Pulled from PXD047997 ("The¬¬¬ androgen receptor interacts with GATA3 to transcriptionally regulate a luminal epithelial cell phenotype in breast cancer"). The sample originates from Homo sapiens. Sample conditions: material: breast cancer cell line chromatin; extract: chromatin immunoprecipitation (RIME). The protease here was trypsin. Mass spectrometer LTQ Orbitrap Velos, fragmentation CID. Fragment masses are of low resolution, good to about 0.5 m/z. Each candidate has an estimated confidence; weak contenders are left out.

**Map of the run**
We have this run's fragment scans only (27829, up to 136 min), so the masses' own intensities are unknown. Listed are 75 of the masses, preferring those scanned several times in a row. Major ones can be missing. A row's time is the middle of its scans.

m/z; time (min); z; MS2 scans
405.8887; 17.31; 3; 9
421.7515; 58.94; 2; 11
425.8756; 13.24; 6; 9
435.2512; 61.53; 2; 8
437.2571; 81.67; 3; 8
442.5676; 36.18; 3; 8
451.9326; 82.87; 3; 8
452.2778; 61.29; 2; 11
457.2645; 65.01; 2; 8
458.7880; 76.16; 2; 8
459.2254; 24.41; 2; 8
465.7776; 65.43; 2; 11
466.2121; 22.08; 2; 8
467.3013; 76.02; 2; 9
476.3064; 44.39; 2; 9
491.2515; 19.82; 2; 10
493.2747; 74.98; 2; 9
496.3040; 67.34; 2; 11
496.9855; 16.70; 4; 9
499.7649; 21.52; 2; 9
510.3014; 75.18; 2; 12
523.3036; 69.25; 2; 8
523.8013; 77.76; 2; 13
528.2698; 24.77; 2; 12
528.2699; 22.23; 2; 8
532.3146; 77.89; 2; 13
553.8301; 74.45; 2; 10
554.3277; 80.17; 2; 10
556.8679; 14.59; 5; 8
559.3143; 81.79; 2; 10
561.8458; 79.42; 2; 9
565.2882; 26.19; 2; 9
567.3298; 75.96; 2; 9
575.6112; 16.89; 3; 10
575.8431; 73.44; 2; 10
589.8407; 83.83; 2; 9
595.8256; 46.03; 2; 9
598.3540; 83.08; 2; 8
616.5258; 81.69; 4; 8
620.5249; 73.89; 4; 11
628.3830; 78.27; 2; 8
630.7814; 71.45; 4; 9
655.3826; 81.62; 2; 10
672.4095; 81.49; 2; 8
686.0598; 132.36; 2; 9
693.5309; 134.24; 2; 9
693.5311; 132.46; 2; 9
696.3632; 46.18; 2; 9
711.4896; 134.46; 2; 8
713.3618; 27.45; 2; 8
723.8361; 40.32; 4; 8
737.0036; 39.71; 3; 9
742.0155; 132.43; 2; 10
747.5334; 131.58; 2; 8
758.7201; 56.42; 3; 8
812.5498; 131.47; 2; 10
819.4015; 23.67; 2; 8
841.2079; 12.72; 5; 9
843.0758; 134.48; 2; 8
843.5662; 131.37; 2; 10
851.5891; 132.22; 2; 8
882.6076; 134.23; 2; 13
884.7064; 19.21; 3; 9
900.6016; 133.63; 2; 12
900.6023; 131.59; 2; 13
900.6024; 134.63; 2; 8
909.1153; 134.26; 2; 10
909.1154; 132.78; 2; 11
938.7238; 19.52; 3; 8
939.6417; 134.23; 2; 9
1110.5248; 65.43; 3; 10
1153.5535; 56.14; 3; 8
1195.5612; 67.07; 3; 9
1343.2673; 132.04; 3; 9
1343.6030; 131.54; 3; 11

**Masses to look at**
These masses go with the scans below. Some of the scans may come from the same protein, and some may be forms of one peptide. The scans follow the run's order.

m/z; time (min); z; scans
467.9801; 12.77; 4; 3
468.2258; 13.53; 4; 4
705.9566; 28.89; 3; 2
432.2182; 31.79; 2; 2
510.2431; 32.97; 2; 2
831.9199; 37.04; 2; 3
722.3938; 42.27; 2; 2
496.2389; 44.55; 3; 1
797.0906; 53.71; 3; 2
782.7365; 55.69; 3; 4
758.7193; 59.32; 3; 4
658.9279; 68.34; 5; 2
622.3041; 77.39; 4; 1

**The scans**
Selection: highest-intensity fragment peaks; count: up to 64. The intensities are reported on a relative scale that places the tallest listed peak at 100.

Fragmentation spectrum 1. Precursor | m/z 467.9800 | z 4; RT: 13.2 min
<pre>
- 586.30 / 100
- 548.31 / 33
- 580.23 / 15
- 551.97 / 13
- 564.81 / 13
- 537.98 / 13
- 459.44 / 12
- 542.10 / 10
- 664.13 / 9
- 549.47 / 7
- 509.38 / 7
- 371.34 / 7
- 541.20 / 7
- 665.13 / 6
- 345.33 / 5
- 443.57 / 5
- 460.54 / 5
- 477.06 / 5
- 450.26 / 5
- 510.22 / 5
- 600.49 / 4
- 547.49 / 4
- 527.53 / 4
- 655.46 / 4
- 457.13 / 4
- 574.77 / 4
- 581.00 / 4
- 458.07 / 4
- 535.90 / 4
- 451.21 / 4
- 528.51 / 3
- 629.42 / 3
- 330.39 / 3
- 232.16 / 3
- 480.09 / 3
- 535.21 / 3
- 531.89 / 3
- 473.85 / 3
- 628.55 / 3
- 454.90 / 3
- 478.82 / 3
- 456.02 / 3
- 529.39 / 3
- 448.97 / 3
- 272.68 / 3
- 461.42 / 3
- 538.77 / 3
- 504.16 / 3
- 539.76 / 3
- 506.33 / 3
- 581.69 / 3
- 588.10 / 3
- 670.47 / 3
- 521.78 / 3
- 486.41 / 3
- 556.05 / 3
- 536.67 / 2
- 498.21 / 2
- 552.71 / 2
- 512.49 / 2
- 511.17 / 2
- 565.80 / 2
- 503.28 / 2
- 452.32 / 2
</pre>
Likeliest peptide: LNDAQAPKEEDNN(deam)KPGK
Certainty: 25%
Also possible: LNDAQAPKEEDN(deam)NKPGK (confidence 10%); LN(deam)DAQAPKEEDNNKPGK (confidence 5%)
Source protein: Immunoglobulin G-binding protein A (spa, P38507, Staphylococcus aureus), a common contaminant, if the peptide is right
What each peak is, taking the likeliest candidate: {"y12++": 664.13, "y15+++": 548.31, "y16+++": 586.30, "b5 or y15-H2O+++": 542.10, "y10++ or y16-H2O+++": 580.23}

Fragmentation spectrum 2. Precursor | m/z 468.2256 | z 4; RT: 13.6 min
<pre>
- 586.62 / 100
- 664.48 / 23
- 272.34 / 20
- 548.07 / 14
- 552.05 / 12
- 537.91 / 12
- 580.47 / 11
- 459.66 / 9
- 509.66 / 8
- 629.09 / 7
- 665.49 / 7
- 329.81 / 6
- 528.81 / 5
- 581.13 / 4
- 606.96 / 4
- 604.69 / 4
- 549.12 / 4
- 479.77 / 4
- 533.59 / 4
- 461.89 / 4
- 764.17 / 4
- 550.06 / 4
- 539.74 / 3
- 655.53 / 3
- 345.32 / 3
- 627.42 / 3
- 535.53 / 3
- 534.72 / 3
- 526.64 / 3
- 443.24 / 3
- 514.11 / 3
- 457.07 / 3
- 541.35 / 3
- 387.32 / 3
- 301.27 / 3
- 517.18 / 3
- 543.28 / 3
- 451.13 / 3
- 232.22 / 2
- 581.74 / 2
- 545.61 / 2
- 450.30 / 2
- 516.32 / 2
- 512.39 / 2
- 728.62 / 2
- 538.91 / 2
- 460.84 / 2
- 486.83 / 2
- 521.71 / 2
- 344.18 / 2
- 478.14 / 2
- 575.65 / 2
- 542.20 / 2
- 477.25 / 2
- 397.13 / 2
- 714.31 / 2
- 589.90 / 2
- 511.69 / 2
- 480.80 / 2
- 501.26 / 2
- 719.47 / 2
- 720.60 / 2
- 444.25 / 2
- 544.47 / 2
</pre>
Likeliest peptide: LN(deam)DAQAPKEEDNN(deam)KPGK
Certainty: 60%
Also possible: LN(deam)DAQAPKEEDN(deam)NKPGK (confidence 25%); LNDAQ(deam)APKEEDNN(deam)KPGK (confidence 5%)
Source protein: Immunoglobulin G-binding protein A (spa, P38507, Staphylococcus aureus), a common contaminant
What each peak is, taking the likeliest candidate: {"y3": 301.27, "y9++": 516.32, "y10++": 580.47, "y12++": 664.48, "y15+++": 548.07, "y16+++": 586.62, "b5": 543.28, "b5++": 272.34}

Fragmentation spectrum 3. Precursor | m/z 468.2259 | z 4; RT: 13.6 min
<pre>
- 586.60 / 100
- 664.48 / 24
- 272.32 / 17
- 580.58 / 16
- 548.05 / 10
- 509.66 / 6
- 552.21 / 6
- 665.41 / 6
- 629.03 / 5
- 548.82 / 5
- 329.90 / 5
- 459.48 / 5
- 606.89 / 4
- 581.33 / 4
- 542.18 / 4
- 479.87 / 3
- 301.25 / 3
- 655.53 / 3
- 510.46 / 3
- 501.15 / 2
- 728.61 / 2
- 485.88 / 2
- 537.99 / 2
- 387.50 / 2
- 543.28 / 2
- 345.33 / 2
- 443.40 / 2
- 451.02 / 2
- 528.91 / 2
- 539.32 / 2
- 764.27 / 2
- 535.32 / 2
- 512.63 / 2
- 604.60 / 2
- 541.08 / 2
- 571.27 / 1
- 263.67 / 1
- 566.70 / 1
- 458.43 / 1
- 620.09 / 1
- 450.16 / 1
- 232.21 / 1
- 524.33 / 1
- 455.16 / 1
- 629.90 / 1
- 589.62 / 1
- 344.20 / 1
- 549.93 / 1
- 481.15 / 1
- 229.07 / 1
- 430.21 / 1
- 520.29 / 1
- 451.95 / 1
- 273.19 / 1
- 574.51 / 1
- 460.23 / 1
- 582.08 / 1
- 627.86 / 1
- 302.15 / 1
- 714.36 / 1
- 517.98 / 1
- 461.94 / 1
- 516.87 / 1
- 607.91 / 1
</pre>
Likeliest peptide: LN(deam)DAQAPKEEDN(deam)NKPGK
Certainty: 35%
Also possible: LN(deam)DAQAPKEEDNN(deam)KPGK (confidence 30%); LNDAQAPKEEDN(deam)N(deam)KPGK (confidence 10%)
Source protein: Immunoglobulin G-binding protein A (spa, P38507, Staphylococcus aureus), a common contaminant, if the peptide is right
What each peak is, taking the likeliest candidate: {"y3": 301.25, "y6++": 329.90, "y10++": 580.58, "y11++": 629.03, "y13++": 728.61, "y15+++": 548.05, "y16+++": 586.60, "b11++": 606.89, "y5++ or b5++": 272.32, "b12++ or y12++": 664.48}

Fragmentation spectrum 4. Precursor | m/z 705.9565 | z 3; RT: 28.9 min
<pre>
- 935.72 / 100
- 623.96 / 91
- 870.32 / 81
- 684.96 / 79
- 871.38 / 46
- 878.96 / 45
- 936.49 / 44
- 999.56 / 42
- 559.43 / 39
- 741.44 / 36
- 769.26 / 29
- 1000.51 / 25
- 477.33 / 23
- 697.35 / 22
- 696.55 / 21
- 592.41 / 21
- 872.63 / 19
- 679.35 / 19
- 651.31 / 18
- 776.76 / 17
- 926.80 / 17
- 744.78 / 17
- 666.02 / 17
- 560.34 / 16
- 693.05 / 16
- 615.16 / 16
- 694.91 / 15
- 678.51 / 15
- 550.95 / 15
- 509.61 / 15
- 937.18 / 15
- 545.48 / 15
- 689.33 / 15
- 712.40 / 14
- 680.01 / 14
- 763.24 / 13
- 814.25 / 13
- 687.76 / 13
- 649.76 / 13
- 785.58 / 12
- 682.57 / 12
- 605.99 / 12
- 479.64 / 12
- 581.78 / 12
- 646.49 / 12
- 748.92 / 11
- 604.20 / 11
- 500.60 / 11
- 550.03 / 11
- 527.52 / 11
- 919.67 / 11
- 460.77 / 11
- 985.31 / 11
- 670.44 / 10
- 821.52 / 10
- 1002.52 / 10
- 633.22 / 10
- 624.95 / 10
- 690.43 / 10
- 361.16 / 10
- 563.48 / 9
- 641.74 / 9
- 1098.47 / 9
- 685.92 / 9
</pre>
Likeliest peptide: M(ox)VNN(deam)GHSFNVEYDDSQDK
Certainty: 70%
Also possible: M(ox)VNNGHSFN(deam)VEYDDSQDK (confidence 20%)
Source protein: Carbonic anhydrase 2 (CA2, P00921, Bos taurus), a common contaminant
What each peak is, taking the likeliest candidate: {"y4": 477.33, "y5": 592.41, "y7": 870.32, "y8": 999.56, "y9": 1098.47, "y9++": 550.03, "y16++": 935.72, "b3": 361.16, "b6": 670.44, "b10++": 559.43, "b11++": 623.96, "b13++": 763.24, "y6-H2O": 689.33, "y17++ or b17++": 985.31, "y7 iso1": 871.38, "y8 iso1": 1000.51}

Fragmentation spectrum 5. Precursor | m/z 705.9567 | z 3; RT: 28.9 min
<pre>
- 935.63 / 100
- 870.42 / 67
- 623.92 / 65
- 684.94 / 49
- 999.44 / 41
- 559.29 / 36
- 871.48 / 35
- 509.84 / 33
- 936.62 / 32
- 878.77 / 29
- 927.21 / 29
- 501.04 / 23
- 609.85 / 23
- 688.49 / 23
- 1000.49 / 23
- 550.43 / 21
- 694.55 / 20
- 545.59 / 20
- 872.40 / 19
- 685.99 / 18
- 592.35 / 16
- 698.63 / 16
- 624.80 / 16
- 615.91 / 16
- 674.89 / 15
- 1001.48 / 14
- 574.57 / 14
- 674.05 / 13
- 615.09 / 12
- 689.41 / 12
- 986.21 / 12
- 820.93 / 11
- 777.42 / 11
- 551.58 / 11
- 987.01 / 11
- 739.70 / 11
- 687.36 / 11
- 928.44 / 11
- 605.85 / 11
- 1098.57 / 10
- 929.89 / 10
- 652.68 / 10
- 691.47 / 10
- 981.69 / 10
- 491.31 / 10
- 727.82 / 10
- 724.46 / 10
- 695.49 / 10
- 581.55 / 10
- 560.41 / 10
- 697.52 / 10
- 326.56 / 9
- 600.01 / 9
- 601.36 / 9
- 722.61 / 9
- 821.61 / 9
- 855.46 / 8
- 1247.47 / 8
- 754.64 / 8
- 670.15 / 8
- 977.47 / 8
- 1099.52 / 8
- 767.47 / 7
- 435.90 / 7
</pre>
Likeliest peptide: M(ox)VNN(deam)GHSFNVEYDDSQDK
Certainty: 85%
Source protein: Carbonic anhydrase 2 (CA2, P00921, Bos taurus), a common contaminant
What each peak is: {"y5": 592.35, "y7": 870.42, "y7++": 435.90, "y8": 999.44, "y9": 1098.57, "y15++": 878.77, "y16++": 935.63, "b6": 670.15, "b9++": 509.84, "b10++": 559.29, "b11++": 623.92, "y7 iso1": 871.48, "y8 iso1": 1000.49}

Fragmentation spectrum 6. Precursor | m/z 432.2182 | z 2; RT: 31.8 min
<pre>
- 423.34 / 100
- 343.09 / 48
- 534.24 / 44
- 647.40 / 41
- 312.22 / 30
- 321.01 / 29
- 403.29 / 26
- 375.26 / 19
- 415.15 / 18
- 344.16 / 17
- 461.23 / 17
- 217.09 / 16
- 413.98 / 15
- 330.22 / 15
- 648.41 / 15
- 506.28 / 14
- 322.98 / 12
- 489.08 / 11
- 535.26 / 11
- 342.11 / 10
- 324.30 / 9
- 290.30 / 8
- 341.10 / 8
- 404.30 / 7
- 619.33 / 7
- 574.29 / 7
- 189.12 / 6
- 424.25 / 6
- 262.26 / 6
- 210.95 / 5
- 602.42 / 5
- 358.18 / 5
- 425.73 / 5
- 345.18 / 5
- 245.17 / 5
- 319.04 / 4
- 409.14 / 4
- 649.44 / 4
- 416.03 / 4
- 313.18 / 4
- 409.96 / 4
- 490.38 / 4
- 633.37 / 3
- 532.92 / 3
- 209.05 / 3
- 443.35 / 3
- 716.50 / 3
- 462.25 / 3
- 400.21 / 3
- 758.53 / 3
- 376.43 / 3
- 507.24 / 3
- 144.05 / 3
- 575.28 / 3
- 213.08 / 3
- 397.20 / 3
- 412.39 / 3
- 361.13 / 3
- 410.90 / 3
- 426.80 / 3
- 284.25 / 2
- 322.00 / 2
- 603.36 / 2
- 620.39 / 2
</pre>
Likeliest peptide: M(ox)NINDLK
Certainty: 55%
Source protein: UDP-N-acetylhexosamine pyrophosphorylase (UAP1, Q16222), if the peptide is right
What each peak is: {"y5": 602.42, "y6": 716.50, "y3 or b3": 375.26, "b4 or y4": 489.08, "precursor-H2O++": 423.34, "y5 iso1": 603.36}

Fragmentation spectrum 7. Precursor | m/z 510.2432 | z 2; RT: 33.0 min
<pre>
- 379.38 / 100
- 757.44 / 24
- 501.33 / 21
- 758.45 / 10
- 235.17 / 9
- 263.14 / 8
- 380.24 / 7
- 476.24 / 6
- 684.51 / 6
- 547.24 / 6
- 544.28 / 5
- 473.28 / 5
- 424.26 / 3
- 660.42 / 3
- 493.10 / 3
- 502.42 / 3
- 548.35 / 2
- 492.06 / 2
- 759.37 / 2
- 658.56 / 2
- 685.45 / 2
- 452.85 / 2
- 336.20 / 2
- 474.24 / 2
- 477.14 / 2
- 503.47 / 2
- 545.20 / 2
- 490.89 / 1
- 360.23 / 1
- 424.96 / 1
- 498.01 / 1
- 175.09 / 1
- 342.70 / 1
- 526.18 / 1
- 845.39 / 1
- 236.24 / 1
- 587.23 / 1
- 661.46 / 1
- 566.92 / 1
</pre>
Likeliest peptide: DFPIAN(deam)GER
Certainty: 85%
Source protein: Carbonic anhydrase 2 (CA2, P00921, Bos taurus), a common contaminant
What each peak is: {"y4": 476.24, "y5": 547.24, "y6": 660.42, "y7": 757.44, "y7++": 379.38, "b2": 263.14, "b4": 473.28, "b5": 544.28, "a2": 235.17, "precursor-H2O++": 501.33, "b4 iso1": 474.24, "y4 iso1": 477.14, "b5 iso1": 545.20, "y5 iso1": 548.35, "y6 iso1": 661.46, "y7 iso1": 758.45}

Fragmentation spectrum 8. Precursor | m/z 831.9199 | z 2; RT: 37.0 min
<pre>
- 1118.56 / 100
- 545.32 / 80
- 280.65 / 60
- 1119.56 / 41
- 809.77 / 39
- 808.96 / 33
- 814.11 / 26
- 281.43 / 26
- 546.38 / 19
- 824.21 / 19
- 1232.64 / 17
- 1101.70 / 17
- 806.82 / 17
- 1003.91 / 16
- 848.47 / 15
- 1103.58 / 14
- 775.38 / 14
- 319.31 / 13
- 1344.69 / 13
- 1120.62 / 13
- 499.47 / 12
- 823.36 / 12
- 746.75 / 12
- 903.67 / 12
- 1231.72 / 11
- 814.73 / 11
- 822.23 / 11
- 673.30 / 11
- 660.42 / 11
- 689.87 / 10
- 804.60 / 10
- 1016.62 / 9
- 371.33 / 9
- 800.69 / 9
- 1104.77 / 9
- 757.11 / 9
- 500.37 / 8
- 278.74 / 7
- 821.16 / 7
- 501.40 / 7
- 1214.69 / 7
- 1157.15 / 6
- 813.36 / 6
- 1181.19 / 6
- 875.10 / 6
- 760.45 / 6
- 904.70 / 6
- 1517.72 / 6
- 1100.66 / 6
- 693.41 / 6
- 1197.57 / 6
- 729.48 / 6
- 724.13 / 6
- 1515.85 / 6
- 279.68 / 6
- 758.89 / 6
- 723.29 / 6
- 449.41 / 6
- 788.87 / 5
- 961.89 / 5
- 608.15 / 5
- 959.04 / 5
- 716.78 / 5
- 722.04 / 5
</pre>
Likeliest peptide: NGFIQSLKDDPS(fo)VSK
Certainty: 45%
Also possible: NGFIQSLKDDPSVS(fo)K (confidence 45%)
Source protein: Immunoglobulin G-binding protein A (spa, P38507, Staphylococcus aureus), a common contaminant
What each peak is, taking the likeliest candidate: {"y5": 545.32, "y6": 660.42, "y7": 775.38, "y8": 903.67, "y9": 1016.62, "y10": 1103.58, "y11": 1231.72, "y12": 1344.69, "y13++": 746.75, "b3": 319.31, "b7": 760.45, "b10": 1118.56, "b14++": 758.89, "y11-NH3": 1214.69, "b10-H2O": 1100.66, "b11-H2O": 1197.57, "y5 iso1": 546.38, "y8 iso1": 904.70, "y10 iso1": 1104.77, "b10 iso1": 1119.56}

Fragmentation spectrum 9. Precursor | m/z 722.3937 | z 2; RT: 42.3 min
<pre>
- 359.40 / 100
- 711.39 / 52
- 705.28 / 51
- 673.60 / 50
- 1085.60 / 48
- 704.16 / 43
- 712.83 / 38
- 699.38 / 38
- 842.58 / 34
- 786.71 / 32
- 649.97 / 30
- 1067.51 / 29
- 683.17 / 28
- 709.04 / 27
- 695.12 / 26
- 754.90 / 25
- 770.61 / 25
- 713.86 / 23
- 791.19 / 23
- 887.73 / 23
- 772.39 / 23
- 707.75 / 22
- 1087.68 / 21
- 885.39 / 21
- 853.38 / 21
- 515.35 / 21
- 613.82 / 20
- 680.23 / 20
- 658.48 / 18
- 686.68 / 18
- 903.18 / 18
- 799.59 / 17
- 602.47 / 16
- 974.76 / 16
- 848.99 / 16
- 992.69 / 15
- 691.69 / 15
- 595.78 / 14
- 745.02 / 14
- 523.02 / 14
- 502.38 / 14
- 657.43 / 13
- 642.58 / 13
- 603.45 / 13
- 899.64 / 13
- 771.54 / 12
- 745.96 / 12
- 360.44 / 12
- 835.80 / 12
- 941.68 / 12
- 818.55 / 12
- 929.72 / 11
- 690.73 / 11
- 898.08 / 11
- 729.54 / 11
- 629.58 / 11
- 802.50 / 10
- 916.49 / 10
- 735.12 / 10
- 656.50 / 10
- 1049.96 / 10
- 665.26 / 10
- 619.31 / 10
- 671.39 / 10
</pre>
Likeliest peptide: no reliable match

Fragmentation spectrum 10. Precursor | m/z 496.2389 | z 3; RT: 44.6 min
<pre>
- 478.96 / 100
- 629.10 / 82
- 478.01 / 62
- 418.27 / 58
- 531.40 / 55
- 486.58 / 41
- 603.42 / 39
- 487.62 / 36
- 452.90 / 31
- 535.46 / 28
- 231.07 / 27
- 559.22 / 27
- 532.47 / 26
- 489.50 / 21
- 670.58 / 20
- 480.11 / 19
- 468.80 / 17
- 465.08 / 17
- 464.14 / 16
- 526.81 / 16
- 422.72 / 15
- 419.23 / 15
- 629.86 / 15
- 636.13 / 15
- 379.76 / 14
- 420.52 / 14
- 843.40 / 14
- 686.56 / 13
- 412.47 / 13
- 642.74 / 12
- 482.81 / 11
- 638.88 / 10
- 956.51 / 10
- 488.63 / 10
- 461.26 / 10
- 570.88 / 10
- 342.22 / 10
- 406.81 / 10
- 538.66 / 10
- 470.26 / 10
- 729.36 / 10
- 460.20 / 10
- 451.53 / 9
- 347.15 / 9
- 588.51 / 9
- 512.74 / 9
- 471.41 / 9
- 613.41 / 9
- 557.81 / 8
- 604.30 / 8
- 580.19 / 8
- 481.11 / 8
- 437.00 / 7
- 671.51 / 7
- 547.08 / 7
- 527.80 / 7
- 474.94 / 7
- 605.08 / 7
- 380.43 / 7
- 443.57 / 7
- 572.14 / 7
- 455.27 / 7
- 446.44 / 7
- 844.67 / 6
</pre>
Likeliest peptide: DDPSQS(fo)ANLLAEAK
Certainty: 45%
Also possible: DDPS(fo)QSANLLAEAK (confidence 40%)
Source protein: Immunoglobulin G-binding protein A (spa, P38507, Staphylococcus aureus), a common contaminant
What each peak is, taking the likeliest candidate: {"y3": 347.15, "y4": 418.27, "y5": 531.40, "y7++": 379.76, "y11++": 580.19, "y12++": 629.10, "y13++": 686.56, "b2": 231.07, "b7": 729.36, "b8": 843.40, "b9": 956.51, "b9++": 478.96, "b10++": 535.46, "b11++": 570.88, "y4 iso1": 419.23, "y5 iso1": 532.47}

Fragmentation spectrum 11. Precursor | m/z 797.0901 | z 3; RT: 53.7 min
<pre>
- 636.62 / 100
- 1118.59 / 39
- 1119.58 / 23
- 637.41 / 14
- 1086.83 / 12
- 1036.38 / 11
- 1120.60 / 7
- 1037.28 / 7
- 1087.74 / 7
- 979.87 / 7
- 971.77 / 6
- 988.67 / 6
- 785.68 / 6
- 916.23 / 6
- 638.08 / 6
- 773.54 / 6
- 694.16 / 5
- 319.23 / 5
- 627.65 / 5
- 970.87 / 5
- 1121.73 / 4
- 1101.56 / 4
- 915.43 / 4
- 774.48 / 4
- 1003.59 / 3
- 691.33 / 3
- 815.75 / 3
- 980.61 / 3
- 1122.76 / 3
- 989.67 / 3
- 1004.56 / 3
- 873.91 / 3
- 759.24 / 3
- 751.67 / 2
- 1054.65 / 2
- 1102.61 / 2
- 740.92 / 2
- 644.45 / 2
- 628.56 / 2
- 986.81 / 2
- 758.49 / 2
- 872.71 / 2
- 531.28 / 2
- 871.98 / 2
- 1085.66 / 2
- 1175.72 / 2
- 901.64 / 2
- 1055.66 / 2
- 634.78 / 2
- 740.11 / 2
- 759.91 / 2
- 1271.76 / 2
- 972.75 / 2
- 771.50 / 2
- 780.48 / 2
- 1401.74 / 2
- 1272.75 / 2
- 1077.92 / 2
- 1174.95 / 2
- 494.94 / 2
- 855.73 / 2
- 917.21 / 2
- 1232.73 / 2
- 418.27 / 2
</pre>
Likeliest peptide: NGFIQSLKDDPSVSKEILAEAK
Certainty: 99%
Source protein: Immunoglobulin G-binding protein A (spa, P38507, Staphylococcus aureus), a common contaminant
What each peak is: {"y4": 418.27, "y5": 531.28, "y6": 644.45, "y7": 773.54, "y8": 901.64, "y9": 988.67, "y12": 1271.76, "y12++": 636.62, "y13++": 694.16, "y14++": 751.67, "y15++": 815.75, "y16++": 871.98, "y19++": 1036.38, "b3": 319.23, "b9": 1003.59, "b10": 1118.59, "b13": 1401.74, "b18++": 986.81, "b20++": 1086.83, "b10-NH3": 1101.56, "y7 iso1": 774.48, "y9 iso1": 989.67, "b10-NH3 iso1": 1102.61, "b10 iso1": 1119.58, "y12 iso1": 1272.75}

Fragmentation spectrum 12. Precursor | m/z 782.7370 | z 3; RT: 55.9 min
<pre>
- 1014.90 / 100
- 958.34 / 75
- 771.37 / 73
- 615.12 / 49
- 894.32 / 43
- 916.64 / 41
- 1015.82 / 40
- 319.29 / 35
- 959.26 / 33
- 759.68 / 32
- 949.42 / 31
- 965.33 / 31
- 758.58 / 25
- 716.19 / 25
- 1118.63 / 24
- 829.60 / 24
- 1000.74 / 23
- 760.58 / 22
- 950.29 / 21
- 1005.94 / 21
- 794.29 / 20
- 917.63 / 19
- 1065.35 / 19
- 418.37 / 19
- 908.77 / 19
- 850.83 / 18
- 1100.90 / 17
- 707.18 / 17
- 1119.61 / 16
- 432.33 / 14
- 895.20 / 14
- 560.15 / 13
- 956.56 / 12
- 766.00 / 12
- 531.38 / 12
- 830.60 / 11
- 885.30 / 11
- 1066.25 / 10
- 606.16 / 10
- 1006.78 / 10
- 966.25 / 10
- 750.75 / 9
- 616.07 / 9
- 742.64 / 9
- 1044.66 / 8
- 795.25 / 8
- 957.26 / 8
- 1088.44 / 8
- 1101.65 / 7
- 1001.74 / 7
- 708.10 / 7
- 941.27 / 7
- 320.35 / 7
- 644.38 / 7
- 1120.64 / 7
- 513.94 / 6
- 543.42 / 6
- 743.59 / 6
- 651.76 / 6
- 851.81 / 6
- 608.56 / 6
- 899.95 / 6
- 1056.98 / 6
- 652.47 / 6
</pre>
Likeliest peptide: NGFIQSLKDDPSQSANLLAEAK
Certainty: 99%
Source protein: Immunoglobulin G-binding protein A (spa, P38507, Staphylococcus aureus), a common contaminant
What each peak is: {"y4": 418.37, "y5": 531.38, "y6": 644.38, "y7": 758.58, "y8": 829.60, "y9": 916.64, "y10": 1044.66, "y12++": 615.12, "y15++": 794.29, "y16++": 850.83, "y17++": 894.32, "y18++": 958.34, "y19++": 1014.90, "y20++": 1088.44, "b3": 319.29, "b4": 432.33, "b10": 1118.63, "b10++": 560.15, "b11++": 608.56, "b13++": 716.19, "b14++": 759.68, "b17++": 908.77, "b18++": 965.33, "b19++": 1000.74, "b20++": 1065.35, "b21++": 1100.90, "b5-NH3": 543.42, "b10-NH3": 1101.65, "b13-H2O++": 707.18, "y8 iso1": 830.60, "y9 iso1": 917.63, "b10 iso1": 1119.61}

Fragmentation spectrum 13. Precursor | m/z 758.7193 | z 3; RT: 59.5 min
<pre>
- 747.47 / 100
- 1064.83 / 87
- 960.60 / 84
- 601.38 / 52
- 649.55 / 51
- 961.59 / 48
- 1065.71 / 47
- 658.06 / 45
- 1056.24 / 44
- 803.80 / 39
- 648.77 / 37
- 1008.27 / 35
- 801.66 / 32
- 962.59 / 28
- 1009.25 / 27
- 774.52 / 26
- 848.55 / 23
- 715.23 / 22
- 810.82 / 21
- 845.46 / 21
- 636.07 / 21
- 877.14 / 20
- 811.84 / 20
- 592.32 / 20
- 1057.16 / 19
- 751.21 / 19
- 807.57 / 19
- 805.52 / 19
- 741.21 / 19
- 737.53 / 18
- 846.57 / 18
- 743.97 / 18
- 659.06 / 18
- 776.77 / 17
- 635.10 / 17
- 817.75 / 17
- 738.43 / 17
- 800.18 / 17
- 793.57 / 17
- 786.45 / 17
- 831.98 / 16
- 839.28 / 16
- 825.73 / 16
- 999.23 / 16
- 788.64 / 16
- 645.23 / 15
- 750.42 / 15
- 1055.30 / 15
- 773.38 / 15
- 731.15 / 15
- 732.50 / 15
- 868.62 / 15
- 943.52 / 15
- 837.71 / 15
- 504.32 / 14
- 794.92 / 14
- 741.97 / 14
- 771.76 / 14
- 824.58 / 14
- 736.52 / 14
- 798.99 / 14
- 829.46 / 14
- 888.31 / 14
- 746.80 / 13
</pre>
Likeliest peptide: no reliable match

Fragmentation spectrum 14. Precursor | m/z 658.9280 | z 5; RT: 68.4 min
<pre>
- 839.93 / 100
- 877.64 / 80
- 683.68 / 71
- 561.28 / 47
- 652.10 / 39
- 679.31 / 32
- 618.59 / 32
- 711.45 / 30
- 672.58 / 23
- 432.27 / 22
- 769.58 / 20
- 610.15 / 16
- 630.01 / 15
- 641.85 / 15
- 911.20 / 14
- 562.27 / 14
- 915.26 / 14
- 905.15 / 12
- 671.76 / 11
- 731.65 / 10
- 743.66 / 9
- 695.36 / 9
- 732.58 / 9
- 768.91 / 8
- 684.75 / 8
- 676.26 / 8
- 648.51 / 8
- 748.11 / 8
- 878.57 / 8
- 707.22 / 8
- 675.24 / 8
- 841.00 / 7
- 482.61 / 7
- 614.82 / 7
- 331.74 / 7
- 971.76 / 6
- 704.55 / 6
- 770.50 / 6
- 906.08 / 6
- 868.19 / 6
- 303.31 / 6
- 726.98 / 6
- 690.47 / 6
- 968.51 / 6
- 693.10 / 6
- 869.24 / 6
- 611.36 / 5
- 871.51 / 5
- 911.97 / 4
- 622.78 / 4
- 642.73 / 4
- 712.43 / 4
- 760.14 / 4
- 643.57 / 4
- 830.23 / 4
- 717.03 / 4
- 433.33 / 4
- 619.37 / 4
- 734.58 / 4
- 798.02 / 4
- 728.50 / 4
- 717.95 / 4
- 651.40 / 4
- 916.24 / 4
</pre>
Likeliest peptide: ADNKFNKEQQN(deam)AFYEILHLPNLTEEQR
Certainty: 25%
Also possible: ADNKFNKEQ(deam)QNAFYEILHLPNLTEEQR (confidence 20%); ADNKFNKEQQ(deam)NAFYEILHLPNLTEEQR (confidence 20%); ADN(deam)KFNKEQQNAFYEILHLPNLTEEQR (confidence 10%)
Source protein: Immunoglobulin G-binding protein A (spa, P38507, Staphylococcus aureus), a common contaminant, if the peptide is right
What each peak is, taking the likeliest candidate: {"y2": 303.31, "y3": 432.27, "y4": 561.28, "b6": 690.47, "b12++": 695.36, "b13++": 768.91, "b15++": 915.26, "b18+++": 731.65, "y8-H2O": 968.51, "y3 iso1": 433.33, "y4 iso1": 562.27}

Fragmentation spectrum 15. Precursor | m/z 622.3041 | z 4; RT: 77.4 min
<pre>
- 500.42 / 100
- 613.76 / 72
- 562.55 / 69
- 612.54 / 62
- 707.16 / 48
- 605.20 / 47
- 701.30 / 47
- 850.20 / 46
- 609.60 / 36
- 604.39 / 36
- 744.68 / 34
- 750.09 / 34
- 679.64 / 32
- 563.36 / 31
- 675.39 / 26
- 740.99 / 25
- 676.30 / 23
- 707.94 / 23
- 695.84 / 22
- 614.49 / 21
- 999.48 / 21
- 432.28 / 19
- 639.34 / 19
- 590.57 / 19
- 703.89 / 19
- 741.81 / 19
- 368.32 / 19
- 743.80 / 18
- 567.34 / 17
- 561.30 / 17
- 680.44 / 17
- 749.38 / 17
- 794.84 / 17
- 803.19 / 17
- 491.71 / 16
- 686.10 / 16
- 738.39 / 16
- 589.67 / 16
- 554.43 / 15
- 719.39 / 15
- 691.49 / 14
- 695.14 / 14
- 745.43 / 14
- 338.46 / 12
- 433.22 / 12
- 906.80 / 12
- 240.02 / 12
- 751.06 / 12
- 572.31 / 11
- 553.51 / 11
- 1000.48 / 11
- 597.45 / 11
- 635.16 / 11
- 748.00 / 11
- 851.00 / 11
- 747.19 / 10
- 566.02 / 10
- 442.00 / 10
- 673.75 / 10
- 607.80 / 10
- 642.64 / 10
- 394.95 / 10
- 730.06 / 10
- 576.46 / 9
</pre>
Likeliest peptide: EQQN(deam)AFYEILHLPNLNEEQR
Certainty: 65%
Also possible: EQQ(deam)NAFYEILHLPNLNEEQR (confidence 20%); EQ(deam)QNAFYEILHLPNLNEEQR (confidence 10%)
Source protein: Immunoglobulin G-binding protein A (spa, P38507, Staphylococcus aureus), a common contaminant
What each peak is, taking the likeliest candidate: {"y3": 432.28, "y4": 561.30, "y5": 675.39, "y6++": 394.95, "y8": 999.48, "y8++": 500.42, "y13++": 803.19, "b5": 572.31, "b6": 719.39, "b12++": 744.68, "b14++": 850.20, "b15++": 906.80, "y17+++ or b6-H2O": 701.30, "y8 iso1": 1000.48}

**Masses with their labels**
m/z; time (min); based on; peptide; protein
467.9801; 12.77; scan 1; LNDAQAPKEEDNN(deam)KPGK (only a guess); spa of Staphylococcus aureus, a contaminant, if the peptide is right
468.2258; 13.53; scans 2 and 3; LN(deam)DAQAPKEEDNN(deam)KPGK (site uncertain); spa of Staphylococcus aureus, a contaminant
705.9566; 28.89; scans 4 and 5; M(ox)VNN(deam)GHSFNVEYDDSQDK; CA2 of Bos taurus, a contaminant
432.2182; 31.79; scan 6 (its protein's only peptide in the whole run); M(ox)NINDLK (uncertain); UAP1, if the peptide is right (rests on one peptide)
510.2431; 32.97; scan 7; DFPIAN(deam)GER; CA2 of Bos taurus, a contaminant
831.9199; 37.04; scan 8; NGFIQSLKDDPS(fo)VSK (site uncertain); spa of Staphylococcus aureus, a contaminant
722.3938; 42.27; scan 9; unknown; -
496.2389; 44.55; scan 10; DDPSQS(fo)ANLLAEAK (site uncertain); spa of Staphylococcus aureus, a contaminant
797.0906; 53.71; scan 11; NGFIQSLKDDPSVSKEILAEAK; spa of Staphylococcus aureus, a contaminant
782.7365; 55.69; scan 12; NGFIQSLKDDPSQSANLLAEAK; spa of Staphylococcus aureus, a contaminant
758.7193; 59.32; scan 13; unknown; -
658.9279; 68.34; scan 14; ADNKFNKEQQN(deam)AFYEILHLPNLTEEQR (only a guess); spa of Staphylococcus aureus, a contaminant, if the peptide is right
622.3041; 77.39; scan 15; EQQN(deam)AFYEILHLPNLNEEQR (site uncertain); spa of Staphylococcus aureus, a contaminant

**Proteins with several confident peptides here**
- Scans 2, 8, 10, 11, 12 and 15: 6 peptides of Immunoglobulin G-binding protein A (spa, P38507, Staphylococcus aureus), a common contaminant. These scans cover residues 181-202, 219-238, 297-318 and 320-336 of its 508 residues. Scans 1, 3 and 14 may belong here too.
- Scans 4, 5 and 7: 2 peptides of Carbonic anhydrase 2 (CA2, P00921, Bos taurus), a common contaminant. These scans cover residues 19-27 and 59-76 of its 260 residues.